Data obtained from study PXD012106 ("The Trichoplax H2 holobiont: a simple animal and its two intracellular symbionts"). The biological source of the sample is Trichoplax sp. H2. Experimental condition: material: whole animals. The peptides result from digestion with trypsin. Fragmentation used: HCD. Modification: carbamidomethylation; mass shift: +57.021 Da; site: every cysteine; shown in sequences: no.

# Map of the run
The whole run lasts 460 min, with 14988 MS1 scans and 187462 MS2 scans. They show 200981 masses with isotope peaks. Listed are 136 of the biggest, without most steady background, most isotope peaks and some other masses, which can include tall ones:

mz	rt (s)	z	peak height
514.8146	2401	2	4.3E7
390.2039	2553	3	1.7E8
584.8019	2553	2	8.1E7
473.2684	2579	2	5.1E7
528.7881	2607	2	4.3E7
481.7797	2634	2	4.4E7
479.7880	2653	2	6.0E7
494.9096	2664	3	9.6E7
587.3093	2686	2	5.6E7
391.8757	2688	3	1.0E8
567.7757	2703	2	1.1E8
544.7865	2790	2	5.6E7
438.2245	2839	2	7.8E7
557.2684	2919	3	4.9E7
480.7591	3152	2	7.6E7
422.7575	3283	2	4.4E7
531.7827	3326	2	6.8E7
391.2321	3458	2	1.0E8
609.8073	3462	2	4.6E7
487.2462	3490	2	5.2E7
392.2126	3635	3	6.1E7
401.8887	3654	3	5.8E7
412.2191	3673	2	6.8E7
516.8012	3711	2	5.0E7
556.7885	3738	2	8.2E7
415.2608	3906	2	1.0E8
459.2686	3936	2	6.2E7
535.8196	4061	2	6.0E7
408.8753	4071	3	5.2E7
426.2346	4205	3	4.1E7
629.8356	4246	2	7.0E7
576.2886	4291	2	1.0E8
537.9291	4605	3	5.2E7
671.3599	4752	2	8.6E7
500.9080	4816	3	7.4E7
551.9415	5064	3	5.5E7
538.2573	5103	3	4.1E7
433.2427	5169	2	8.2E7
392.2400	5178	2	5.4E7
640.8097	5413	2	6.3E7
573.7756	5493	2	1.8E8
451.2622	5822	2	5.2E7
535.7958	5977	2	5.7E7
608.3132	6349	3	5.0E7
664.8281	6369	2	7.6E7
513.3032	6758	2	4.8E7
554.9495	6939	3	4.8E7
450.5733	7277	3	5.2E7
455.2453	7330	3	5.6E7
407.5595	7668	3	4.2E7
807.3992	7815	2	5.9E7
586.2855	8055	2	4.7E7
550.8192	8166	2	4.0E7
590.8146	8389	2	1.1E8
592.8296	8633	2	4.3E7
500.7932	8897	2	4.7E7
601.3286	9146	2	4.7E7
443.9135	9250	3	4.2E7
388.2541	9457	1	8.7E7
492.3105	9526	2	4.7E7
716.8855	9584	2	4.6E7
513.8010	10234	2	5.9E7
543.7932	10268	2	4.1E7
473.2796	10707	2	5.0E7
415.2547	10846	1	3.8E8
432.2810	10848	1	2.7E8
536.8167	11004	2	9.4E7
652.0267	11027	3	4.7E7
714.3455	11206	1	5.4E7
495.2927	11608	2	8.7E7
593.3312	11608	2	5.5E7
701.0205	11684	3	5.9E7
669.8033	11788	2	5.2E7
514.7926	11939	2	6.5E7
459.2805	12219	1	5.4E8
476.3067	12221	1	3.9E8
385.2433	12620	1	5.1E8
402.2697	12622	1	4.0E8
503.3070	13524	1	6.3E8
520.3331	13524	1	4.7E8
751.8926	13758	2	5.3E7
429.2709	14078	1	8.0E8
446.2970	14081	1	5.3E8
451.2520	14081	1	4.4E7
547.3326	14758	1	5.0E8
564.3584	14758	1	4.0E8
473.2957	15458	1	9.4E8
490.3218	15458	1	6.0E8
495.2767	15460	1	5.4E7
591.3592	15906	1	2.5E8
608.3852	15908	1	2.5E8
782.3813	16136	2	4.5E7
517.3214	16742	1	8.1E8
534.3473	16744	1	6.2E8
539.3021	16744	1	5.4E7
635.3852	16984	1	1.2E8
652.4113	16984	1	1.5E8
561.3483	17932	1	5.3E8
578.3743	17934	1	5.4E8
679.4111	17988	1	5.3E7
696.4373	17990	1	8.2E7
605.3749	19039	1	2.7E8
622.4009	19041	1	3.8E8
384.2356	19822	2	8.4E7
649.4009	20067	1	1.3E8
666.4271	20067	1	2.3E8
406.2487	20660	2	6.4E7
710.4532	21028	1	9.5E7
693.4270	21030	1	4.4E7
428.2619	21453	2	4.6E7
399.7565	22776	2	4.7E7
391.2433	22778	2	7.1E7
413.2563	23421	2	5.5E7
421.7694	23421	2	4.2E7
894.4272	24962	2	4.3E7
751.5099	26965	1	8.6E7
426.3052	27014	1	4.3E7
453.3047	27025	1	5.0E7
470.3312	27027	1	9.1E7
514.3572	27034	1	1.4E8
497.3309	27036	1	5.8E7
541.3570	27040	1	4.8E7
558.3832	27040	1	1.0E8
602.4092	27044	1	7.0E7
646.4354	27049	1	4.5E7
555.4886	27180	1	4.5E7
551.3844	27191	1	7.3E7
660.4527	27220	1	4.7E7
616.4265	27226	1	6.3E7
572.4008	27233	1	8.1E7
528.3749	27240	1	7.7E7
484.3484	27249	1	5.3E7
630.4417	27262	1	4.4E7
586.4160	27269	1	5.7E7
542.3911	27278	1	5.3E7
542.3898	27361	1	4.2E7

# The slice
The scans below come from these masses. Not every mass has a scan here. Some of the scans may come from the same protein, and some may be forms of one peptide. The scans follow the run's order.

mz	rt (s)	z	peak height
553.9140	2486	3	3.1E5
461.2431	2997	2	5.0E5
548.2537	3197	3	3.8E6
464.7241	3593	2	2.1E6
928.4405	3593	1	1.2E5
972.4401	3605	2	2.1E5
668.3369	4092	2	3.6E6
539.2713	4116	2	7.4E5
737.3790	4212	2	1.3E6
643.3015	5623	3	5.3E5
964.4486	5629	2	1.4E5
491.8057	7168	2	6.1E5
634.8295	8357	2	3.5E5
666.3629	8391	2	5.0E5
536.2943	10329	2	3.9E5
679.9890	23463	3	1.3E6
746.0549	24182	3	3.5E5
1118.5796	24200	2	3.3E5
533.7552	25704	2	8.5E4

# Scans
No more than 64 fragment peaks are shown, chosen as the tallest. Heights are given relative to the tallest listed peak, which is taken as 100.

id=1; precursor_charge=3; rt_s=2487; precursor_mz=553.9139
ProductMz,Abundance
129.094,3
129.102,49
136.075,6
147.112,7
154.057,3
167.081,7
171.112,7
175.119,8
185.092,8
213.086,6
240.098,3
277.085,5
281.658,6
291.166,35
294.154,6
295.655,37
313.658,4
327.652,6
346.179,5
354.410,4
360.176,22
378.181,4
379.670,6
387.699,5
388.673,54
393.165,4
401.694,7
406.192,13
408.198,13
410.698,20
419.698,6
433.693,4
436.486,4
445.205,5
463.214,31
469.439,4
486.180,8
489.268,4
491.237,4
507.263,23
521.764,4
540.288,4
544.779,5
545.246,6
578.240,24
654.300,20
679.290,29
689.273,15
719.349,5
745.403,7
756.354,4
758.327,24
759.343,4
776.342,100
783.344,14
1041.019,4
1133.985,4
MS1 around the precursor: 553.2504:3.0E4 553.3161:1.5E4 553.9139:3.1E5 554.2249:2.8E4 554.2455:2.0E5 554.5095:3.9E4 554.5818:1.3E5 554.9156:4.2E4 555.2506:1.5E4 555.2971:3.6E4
Possible peptides:
1. VGHNVM(ox)ETPTDGN(deam)GSK	high
Fragment ions: 776.342 = y8+ | 388.673 = y8++ | 129.102 = a2+ | 291.166 = y3+ | 463.214 = y5+ | 679.290 = y7+ | 578.240 = y6+ | 758.327 = y8-H2O+ | 507.263 = b5+ | 654.300 = b6+ | 783.344 = b7+ | 406.192 = y4+ | 408.198 = b4+ | 486.180 = internal PTDGN(deam) | 147.112 = y1+ | 294.154 = b3+ | 327.652 = b6++ | 379.670 = y8-H2O++ | 719.349 = b7-CH4SO+ | 277.085 = internal M(ox)E | 445.205 = y5-H2O+ | 433.693 = b8-H2O++

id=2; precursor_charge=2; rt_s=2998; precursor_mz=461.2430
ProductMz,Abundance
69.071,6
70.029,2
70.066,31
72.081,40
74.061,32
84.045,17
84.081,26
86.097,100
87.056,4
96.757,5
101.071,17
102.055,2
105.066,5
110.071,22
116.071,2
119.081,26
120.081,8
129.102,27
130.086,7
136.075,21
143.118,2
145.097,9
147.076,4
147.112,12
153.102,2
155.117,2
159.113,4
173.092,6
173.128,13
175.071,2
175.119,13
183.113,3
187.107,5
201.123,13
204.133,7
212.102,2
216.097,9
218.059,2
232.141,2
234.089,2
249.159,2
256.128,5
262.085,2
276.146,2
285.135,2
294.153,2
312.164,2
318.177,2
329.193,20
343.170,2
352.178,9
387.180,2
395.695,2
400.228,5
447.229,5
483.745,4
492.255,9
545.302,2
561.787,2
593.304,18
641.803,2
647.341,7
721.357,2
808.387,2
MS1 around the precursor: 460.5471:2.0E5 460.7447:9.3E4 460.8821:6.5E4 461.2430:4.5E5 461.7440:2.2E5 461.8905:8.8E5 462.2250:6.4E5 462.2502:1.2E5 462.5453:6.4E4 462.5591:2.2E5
Possible peptides:
1. ISQTYPGR	high
Fragment ions: 86.097 = immonium L/I | 74.061 = immonium T | 70.066 = immonium P | 136.075 = immonium Y | 329.193 = y3+ | 101.071 = immonium Q | 84.045 = immonium Q-NH3 | 175.119 = y1+ | 201.123 = b2+ | 173.128 = a2+ | 352.178 = y6-H2O++ | 216.097 = internal SQ | 492.255 = y4+ | 183.113 = b2-H2O+ | 808.387 = y7+ | 721.357 = y6+ | 232.141 = y2+ | 395.695 = y7-H2O++ | 312.164 = y3-NH3+

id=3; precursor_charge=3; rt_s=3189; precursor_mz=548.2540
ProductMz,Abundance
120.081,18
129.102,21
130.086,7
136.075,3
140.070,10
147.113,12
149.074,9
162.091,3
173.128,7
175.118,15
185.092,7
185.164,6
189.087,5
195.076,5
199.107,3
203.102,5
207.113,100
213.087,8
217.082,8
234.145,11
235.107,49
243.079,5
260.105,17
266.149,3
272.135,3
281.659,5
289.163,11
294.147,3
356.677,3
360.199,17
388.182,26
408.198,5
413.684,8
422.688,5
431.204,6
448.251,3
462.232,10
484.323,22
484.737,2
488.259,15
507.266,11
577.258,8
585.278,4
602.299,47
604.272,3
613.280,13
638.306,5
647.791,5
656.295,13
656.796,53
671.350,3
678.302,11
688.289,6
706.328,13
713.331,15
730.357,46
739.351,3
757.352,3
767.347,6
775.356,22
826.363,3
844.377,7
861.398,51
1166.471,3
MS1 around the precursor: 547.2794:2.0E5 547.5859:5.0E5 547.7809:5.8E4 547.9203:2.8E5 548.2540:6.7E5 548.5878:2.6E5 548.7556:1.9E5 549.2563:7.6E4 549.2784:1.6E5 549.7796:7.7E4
Against scan 1, this peptide measures about 16.98 Da lighter. Shared peaks include scan 1's b4+, b5+ and y1+.
Possible peptides:
1. VGHNVMETPTDGNGSK	high
Fragment ions: 388.182 = y8++ | 775.356 = y8+ | 129.102 = a2+ | 147.113 = y1+ | 678.302 = y7+ | 234.145 = y2+ | 507.266 = b5+ | 462.232 = y5+ | 577.258 = y6+ | 130.086 = y1-NH3+ | 767.347 = b7+ | 638.306 = b6+ | 408.198 = b4+ | 739.351 = a7+ | 757.352 = y8-H2O+

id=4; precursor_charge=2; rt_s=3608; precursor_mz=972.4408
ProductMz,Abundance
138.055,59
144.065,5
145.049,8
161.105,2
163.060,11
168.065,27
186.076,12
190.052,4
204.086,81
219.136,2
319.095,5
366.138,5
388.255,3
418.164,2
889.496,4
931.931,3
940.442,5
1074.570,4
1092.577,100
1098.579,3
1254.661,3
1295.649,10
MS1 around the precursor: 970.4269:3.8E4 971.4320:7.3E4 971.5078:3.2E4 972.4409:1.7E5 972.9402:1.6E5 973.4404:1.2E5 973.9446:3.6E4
Possible peptides:
1. (ac)-M(ox)EVTQTNSNHNNQLQK	fairly high
Fragment ions: 319.095 = b2+ | 940.442 = prec-CH4SO++ | 190.052 = b1+ | 388.255 = y3+ | 418.164 = b3+

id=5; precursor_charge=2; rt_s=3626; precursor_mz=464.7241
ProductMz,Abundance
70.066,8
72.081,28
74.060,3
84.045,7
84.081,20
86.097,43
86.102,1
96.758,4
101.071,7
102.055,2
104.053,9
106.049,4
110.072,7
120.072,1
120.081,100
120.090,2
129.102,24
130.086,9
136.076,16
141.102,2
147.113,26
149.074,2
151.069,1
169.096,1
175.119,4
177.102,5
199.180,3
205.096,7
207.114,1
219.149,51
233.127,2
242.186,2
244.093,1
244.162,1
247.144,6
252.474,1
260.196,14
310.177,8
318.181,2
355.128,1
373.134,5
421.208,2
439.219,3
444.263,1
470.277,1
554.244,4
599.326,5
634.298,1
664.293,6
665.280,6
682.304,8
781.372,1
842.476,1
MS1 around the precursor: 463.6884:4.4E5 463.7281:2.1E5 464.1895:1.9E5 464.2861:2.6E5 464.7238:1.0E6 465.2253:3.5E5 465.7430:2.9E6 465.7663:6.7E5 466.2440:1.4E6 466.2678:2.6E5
Possible peptides:
1. FVQDEYK	high
Fragment ions: 120.081 = immonium F | 219.149 = a2+ | 72.081 = immonium V | 147.113 = y1+ | 129.102 = y1-H2O+ | 84.081 = immonium K-NH3 | 136.076 = immonium Y | 130.086 = y1-NH3+ | 310.177 = y2+ | 682.304 = y5+ | 101.071 = immonium Q | 84.045 = immonium E-H2O | 665.280 = y5-NH3+ | 247.144 = b2+ | 664.293 = y5-H2O+ | 373.134 = internal QDE | 554.244 = y4+ | 439.219 = y3+ | 102.055 = immonium E | 421.208 = y3-H2O+ | 244.093 = internal QD | 781.372 = y6+ | 355.128 = internal QDE-H2O

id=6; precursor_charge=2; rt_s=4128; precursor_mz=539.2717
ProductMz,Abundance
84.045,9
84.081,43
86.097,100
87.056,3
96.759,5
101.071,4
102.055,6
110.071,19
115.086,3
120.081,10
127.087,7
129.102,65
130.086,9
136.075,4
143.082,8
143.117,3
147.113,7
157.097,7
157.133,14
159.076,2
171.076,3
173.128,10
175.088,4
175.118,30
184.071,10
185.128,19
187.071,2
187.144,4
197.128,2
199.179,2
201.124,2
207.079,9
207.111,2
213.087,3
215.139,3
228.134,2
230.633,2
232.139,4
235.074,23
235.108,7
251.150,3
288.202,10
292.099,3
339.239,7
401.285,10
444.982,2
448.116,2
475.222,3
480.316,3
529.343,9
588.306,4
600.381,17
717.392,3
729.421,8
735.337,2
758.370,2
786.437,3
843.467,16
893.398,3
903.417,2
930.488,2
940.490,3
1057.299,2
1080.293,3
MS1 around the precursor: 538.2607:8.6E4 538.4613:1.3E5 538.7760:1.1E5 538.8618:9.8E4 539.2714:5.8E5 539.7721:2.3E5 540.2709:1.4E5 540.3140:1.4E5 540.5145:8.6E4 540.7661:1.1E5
Possible peptides:
1. IAASM(ox)LNEGR	high
Fragment ions: 86.097 = immonium L/I | 175.118 = y1+ | 185.128 = b2+ | 157.133 = a2+ | 84.045 = immonium E-H2O | 102.055 = immonium E | 588.306 = y5+ | 232.139 = y2+ | 87.056 = immonium N | 475.222 = y4+ | 893.398 = y8+ | 903.417 = b9+ | 758.370 = y7-CH4SO+ | 735.337 = y6+

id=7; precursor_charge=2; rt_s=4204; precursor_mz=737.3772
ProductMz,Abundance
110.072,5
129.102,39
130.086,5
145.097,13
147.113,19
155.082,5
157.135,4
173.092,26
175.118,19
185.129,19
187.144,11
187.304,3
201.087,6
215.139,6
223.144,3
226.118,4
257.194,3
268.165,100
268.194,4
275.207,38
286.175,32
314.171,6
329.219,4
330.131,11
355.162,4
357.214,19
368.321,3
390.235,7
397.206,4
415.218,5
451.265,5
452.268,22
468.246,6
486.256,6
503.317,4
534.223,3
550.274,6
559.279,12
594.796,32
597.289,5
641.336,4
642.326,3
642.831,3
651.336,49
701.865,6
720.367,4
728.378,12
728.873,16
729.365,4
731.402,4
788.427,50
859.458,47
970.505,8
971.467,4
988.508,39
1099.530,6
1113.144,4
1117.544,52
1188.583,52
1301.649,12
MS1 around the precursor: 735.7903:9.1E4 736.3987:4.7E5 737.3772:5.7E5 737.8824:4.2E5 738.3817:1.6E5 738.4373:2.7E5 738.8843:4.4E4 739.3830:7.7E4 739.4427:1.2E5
Possible peptides: no reliable match

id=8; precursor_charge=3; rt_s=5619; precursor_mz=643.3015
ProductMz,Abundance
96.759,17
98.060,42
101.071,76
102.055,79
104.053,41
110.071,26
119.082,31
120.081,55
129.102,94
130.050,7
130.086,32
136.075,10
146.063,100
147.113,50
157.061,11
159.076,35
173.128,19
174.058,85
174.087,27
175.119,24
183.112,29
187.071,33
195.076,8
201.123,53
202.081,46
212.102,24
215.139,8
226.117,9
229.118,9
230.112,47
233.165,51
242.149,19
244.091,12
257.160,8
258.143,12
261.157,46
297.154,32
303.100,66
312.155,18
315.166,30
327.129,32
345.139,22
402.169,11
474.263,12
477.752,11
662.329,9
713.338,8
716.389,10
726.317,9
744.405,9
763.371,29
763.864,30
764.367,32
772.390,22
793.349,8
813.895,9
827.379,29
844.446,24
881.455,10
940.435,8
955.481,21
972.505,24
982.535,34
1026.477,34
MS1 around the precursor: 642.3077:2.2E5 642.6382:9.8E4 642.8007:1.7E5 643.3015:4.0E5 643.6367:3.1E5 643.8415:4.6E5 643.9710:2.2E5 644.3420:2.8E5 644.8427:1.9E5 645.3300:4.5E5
Possible peptides:
1. (ac)-MEVTQTNSNHNNQLQK	high
Fragment ions: 146.063 = a1+ | 129.102 = y1-H2O+ | 174.058 = b1+ | 102.055 = immonium E | 101.071 = immonium Q | 303.100 = b2+ | 147.113 = y1+ | 104.053 = immonium M | 764.367 = y13++ 13C | 130.086 = y1-NH3+ | 763.864 = y13++ | 827.379 = b14++ | 110.071 = immonium H | 258.143 = y2-NH3+ | 402.169 = b3+ | 881.455 = y7+ | 744.405 = y6+ | 257.160 = y2-H2O+ | 713.338 = y12++

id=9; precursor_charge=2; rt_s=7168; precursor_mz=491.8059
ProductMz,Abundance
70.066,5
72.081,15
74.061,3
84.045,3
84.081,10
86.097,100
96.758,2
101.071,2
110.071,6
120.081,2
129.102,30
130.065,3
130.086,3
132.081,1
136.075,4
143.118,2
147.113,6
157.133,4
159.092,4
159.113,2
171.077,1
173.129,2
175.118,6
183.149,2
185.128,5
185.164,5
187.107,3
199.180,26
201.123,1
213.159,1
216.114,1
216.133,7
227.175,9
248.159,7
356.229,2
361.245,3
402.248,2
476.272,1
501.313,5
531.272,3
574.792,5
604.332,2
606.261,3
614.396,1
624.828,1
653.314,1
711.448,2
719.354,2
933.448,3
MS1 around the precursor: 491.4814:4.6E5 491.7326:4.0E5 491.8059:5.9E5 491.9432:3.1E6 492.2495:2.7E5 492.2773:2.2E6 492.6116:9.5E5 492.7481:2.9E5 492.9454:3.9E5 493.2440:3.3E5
Possible peptides:
1. IASPIVVQR	high
Fragment ions: 86.097 = immonium L/I | 72.081 = immonium V | 175.118 = y1+ | 70.066 = immonium P | 185.164 = internal IV-CO | 185.128 = b2+ | 501.313 = y4+ | 157.133 = a2+ | 84.045 = immonium Q-NH3 | 711.448 = y6+ | 356.229 = y6++ | 101.071 = immonium Q | 402.248 = y3+ | 614.396 = y5+ | 213.159 = internal IV
Further peaks fit a co-eluting peptide: LLVSKDVDQDITK (3+, m/z 491.94): 147.113 = y1+ | 227.175 = b2+ | 248.159 = y2+ | 361.245 = y3+ | 476.272 = y4+ | 604.332 = y5+ | 719.354 = y6+ | 933.448 = y8+

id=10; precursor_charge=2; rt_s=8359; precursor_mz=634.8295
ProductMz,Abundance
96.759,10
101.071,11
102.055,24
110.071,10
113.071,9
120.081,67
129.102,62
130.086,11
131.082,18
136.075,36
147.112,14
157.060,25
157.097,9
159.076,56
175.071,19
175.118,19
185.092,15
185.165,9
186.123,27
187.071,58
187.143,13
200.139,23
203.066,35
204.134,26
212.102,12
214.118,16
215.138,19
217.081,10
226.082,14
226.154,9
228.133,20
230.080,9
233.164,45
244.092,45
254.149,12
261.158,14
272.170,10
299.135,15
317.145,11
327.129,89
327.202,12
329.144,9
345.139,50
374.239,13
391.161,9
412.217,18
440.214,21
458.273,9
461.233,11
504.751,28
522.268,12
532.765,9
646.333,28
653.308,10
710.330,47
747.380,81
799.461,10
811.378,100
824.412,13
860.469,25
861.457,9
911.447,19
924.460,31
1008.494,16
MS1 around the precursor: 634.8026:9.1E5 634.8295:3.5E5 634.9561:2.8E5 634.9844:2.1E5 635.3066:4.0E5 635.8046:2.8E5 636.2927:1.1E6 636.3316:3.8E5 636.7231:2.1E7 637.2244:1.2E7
Possible peptides:
1. FLPSTYVEQGK	high
Fragment ions: 120.081 = immonium F | 129.102 = y1-H2O+ | 233.164 = a2+ | 136.075 = immonium Y | 504.751 = y9++ | 186.123 = y2-H2O+ | 204.134 = y2+ | 102.055 = immonium E | 911.447 = y8+ | 1008.494 = y9+ | 261.158 = b2+ | 147.112 = y1+ | 824.412 = y7+ | 461.233 = y4+ | 130.086 = y1-NH3+ | 101.071 = immonium Q
Further peaks fit a co-eluting peptide: DAGTITGMTVM(ox)R (2+, m/z 634.80): 175.118 = y1+ | 187.071 = b2+ | 244.092 = b3+ | 345.139 = b4+ | 522.268 = y4+ | 653.308 = y5+ | 710.330 = y6+ | 811.378 = y7+ | 924.460 = y8+

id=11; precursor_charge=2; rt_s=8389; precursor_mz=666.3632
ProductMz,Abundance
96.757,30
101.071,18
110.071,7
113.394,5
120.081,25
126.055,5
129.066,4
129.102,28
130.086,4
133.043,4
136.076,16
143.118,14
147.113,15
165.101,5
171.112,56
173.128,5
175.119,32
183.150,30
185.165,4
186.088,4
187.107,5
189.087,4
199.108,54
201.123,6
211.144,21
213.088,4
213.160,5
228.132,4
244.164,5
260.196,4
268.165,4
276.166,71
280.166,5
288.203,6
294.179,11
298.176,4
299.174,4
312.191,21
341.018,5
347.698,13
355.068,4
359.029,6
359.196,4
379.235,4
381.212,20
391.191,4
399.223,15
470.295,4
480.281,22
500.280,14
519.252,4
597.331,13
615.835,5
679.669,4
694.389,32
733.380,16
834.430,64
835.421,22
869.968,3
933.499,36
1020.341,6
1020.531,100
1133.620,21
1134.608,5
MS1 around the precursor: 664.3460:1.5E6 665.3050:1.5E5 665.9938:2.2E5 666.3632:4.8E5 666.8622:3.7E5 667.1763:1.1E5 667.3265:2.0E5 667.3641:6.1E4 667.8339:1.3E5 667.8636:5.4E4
Possible peptides: no peptide assigned

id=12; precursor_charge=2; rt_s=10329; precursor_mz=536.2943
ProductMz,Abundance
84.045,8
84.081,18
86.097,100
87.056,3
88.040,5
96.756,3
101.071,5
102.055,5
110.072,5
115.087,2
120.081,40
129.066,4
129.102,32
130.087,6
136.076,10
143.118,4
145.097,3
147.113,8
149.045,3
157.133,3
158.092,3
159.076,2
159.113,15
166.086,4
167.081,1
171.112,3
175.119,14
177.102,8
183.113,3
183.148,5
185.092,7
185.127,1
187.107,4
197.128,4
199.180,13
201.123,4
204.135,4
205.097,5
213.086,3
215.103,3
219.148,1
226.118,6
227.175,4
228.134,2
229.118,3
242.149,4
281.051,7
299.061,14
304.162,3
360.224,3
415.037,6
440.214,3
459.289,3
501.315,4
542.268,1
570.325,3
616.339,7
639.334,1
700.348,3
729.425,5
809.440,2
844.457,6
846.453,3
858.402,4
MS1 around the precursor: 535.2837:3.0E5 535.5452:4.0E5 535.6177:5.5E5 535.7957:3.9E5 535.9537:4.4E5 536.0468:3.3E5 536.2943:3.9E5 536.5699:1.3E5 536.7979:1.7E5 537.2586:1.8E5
Possible peptides:
1. AGVDLDVNLR	high
Fragment ions: 86.097 = immonium L/I | 175.119 = y1+ | 616.339 = y5+ | 844.457 = y7+ | 101.071 = a2+ | 88.040 = immonium D | 729.425 = y6+ | 501.315 = y4+ | 129.066 = b2+ | 87.056 = immonium N | 158.092 = y1-NH3+ | 228.134 = b3+

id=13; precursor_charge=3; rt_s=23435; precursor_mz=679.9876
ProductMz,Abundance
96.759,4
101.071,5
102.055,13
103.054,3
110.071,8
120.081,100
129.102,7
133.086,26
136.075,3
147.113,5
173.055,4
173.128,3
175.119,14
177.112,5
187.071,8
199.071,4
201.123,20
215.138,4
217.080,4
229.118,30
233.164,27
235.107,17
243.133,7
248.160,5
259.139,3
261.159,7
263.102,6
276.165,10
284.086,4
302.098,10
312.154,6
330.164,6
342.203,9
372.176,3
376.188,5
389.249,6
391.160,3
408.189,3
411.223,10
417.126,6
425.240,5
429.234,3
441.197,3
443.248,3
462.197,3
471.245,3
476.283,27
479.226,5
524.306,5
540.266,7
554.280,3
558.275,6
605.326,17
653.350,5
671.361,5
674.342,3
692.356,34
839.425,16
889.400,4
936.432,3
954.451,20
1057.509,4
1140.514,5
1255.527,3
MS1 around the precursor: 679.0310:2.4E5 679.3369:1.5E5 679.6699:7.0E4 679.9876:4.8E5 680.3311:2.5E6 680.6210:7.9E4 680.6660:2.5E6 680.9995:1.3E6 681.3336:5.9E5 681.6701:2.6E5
Possible peptides:
1. LFDFQAMQHQIAEACTK	fairly high
Fragment ions: 120.081 = immonium F | 233.164 = a2+ | 102.055 = immonium E | 110.071 = immonium H | 129.102 = y1-H2O+ | 261.159 = b2+ | 479.226 = y4+ | 376.188 = b3+ | 101.071 = immonium Q | 248.160 = y2+ | 147.113 = y1+ | 889.400 = y15++ | 1057.509 = y9+ | 408.189 = y3+ | 462.197 = y4-NH3+ | 391.160 = y3-NH3+
Further peaks fit a co-eluting peptide: VEIESLLDGEDFSESLTR (3+, m/z 680.33): 175.119 = y1+ | 229.118 = b2+ | 276.165 = y2+ | 342.203 = b3+ | 389.249 = y3+ | 471.245 = b4+ | 476.283 = y4+ | 558.275 = b5+ | 605.326 = y5+ | 671.361 = b6+ | 692.356 = y6+ | 839.425 = y7+ | 954.451 = y8+ | 1140.514 = y10+

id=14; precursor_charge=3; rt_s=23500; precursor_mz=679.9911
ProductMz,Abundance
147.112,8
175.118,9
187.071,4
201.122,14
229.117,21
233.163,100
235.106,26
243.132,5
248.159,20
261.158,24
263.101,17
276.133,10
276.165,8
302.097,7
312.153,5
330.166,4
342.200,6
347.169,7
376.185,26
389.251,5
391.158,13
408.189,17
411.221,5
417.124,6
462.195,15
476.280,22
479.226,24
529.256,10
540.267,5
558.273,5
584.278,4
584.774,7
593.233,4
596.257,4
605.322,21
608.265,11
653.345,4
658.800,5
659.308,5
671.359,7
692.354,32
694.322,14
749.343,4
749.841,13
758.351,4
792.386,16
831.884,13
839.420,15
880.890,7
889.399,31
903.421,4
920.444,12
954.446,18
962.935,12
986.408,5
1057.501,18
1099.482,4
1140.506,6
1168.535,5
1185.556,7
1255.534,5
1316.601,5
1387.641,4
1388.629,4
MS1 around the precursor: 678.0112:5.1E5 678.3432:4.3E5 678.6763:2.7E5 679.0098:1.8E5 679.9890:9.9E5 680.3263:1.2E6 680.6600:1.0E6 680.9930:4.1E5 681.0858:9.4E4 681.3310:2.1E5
Same precursor as scan 13. Recurring here: that scan's b2+, b3+, y1+, y2+, y3+, y4+, y9+ and y15++.
Possible peptides:
1. LFDFQAMQHQIAEACTK	high
Fragment ions: 233.163 = a2+ | 889.399 = y15++ | 235.106 = internal FD-CO | 376.185 = b3+ | 261.158 = b2+ | 479.226 = y4+ | 248.159 = y2+ | 1057.501 = y9+ | 263.101 = internal FD | 408.189 = y3+ | 792.386 = y7+ | 462.195 = y4-NH3+ | 694.322 = y12++ | 831.884 = y14++ | 391.158 = y3-NH3+ | 749.841 = y13-NH3++ | 920.444 = y8+ | 962.935 = y16++ | 608.265 = y5+ | 529.256 = y9++ | 276.133 = internal FQ | 147.112 = y1+ | 880.890 = y15-NH3++ | 347.169 = internal FQA | 584.774 = y10-NH3++ | 1185.556 = y10+ | 1316.601 = y11+ | 659.308 = y11++ 13C | 1168.535 = y10-NH3+ | 658.800 = y11++ | 903.421 = y8-NH3+ | 758.351 = y13++ | 749.343 = y13-H2O++ | 584.278 = y10-H2O++ | 1387.641 = y12+

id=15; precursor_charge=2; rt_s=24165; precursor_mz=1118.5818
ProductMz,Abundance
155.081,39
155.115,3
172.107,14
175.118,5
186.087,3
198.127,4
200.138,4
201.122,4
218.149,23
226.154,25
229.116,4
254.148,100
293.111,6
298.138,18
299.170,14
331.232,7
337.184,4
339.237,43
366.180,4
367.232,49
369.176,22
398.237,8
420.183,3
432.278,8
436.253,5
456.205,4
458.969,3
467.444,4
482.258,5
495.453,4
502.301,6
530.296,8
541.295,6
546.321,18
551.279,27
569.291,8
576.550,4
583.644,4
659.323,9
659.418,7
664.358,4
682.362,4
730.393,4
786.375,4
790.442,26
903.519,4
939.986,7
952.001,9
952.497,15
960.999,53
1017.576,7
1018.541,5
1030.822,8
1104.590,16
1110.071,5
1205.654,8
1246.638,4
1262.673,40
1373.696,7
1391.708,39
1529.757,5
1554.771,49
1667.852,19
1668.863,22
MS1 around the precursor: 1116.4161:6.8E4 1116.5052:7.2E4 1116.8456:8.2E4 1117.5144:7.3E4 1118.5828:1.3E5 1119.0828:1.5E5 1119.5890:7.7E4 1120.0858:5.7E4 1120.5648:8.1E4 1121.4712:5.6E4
Possible peptides:
1. DSIPGVIYEGTSNIMLNTIAK	high
Fragment ions: 254.148 = internal PGV | 960.999 = y18++ | 367.232 = internal IPGV | 1554.771 = y14+ | 1262.673 = y12+ | 155.081 = internal PG | 1391.708 = y13+ | 551.279 = b6-H2O+ | 790.442 = y7+ | 218.149 = y2+ | 1668.863 = y15+ 13C | 1667.852 = y15+ | 298.138 = b3-H2O+ | 546.321 = y5+ | 1104.590 = y10+ | 952.497 = y18-NH3++ | 952.001 = y18-H2O++ | 432.278 = y4+ | 530.296 = internal PGVIY | 1205.654 = y11+ | 569.291 = b6+ | 1373.696 = y13-H2O+ | 1017.576 = y9+ | 331.232 = y3+ | 541.295 = a6+ | 293.111 = internal YE | 1110.071 = prec-NH3++ | 664.358 = b7-H2O+ | 201.122 = y2-NH3+ | 682.362 = b7+ | 903.519 = y8+ | 200.138 = y2-H2O+

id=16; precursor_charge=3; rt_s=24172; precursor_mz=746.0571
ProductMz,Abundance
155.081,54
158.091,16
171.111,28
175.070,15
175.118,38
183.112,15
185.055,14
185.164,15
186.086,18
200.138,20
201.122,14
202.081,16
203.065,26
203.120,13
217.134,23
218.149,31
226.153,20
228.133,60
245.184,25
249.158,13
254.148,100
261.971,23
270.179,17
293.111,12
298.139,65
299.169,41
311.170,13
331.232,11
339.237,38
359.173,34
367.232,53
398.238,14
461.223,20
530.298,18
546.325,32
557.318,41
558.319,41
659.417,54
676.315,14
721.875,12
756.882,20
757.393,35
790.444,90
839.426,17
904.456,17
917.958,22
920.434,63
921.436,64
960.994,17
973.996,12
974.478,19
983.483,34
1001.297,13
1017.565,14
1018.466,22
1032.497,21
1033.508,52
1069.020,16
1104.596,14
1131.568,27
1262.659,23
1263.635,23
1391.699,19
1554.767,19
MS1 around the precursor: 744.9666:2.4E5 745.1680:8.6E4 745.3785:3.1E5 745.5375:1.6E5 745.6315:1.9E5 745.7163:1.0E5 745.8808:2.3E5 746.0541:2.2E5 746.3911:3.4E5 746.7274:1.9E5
The same neutral mass as scan 15, at another charge and at about the same time. Shared peaks include scan 15's y5+, y7+, y9+, y10+, y12+, y13+, y14+ and y18++.
Possible peptides:
1. DSIPGVIYEGTSNIMLNTIAK	high
Fragment ions: 254.148 = internal PGV | 790.444 = y7+ | 298.139 = b3-H2O+ | 659.417 = y6+ | 367.232 = internal IPGV | 359.173 = internal NIM | 546.325 = y5+ | 218.149 = y2+ | 203.065 = b2+ | 1262.659 = y12+ | 200.138 = y2-H2O+ | 974.478 = b9+ | 1391.699 = y13+ | 1554.767 = y14+ | 530.298 = internal PGVIY | 960.994 = y18++ | 270.179 = internal GVI | 175.070 = a2+ | 1017.565 = y9+ | 185.055 = b2-H2O+ | 1104.596 = y10+ | 201.122 = y2-NH3+ | 331.232 = y3+

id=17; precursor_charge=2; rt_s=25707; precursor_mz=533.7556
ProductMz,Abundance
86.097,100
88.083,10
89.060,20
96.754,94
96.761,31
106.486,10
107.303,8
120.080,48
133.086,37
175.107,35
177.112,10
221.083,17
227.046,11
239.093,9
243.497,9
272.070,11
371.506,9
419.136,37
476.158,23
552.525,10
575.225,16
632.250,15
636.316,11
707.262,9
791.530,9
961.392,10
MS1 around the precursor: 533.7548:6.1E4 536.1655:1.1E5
Possible peptides:
1. CQ(-nh3)FGVGFIVG	medium
Fragment ions: 86.097 = immonium L/I | 120.080 = immonium F | 419.136 = b3+ | 175.107 = y2+ | 476.158 = b4+ | 575.225 = b5+ | 632.250 = b6+ | 272.070 = b2+

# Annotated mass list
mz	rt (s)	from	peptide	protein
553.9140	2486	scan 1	VGHNVM(ox)ETPTDGN(deam)GSK	Toll-interacting protein (B3SC10)
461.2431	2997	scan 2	ISQTYPGR	O-phosphoseryl-tRNA(Sec) selenium transferase (B3S364)
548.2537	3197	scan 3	VGHNVMETPTDGNGSK	Toll-interacting protein (B3SC10)
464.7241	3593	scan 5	FVQDEYK	Short/branched chain specific acyl-CoA dehydrogenase, mitochondrial (B3RK82)
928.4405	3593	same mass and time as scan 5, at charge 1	FVQDEYK	Short/branched chain specific acyl-CoA dehydrogenase, mitochondrial (B3RK82)
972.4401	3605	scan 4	(ac)-M(ox)EVTQTNSNHNNQLQK	Toll-interacting protein (B3SC10)
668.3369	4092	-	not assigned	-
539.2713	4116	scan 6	IAASM(ox)LNEGR	Short/branched chain specific acyl-CoA dehydrogenase, mitochondrial (B3RK82)
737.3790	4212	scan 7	not assigned	-
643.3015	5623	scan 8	(ac)-MEVTQTNSNHNNQLQK	Toll-interacting protein (B3SC10)
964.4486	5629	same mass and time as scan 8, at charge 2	(ac)-MEVTQTNSNHNNQLQK	Toll-interacting protein (B3SC10)
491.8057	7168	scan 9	IASPIVVQR	O-phosphoseryl-tRNA(Sec) selenium transferase (B3S364)
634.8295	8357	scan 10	FLPSTYVEQGK	O-phosphoseryl-tRNA(Sec) selenium transferase (B3S364)
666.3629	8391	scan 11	not assigned	-
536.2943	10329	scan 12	AGVDLDVNLR	Mitochondrial import receptor subunit TOM40 homolog (B3RIV2)
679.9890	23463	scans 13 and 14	LFDFQAMQHQIAEACTK	Short/branched chain specific acyl-CoA dehydrogenase, mitochondrial (B3RK82)
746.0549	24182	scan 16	DSIPGVIYEGTSNIMLNTIAK	Short/branched chain specific acyl-CoA dehydrogenase, mitochondrial (B3RK82)
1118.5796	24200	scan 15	DSIPGVIYEGTSNIMLNTIAK	Short/branched chain specific acyl-CoA dehydrogenase, mitochondrial (B3RK82)
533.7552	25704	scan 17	CQ(-nh3)FGVGFIVG (uncertain)	Mitochondrial import receptor subunit TOM40 homolog (B3RIV2), if the peptide is right

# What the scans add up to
- Scans 1, 3, 4 and 8: 2 peptides of Toll-interacting protein (TRIADDRAFT_61808, B3SC10, Trichoplax adhaerens). These scans cover residues 1-16 and 94-109 of its 267 residues.
- Scans 2, 9 and 10: 3 peptides of O-phosphoseryl-tRNA(Sec) selenium transferase (TRIADDRAFT_50605, B3S364, Trichoplax adhaerens). These scans cover residues 12-22, 79-87 and 306-313 of its 484 residues.
- Scans 5, 6, 13, 14, 15 and 16: 4 peptides of Short/branched chain specific acyl-CoA dehydrogenase, mitochondrial (TRIADDRAFT_19851, B3RK82, Trichoplax adhaerens). These scans cover residues 244-253, 285-301 and 365-392 of its 392 residues.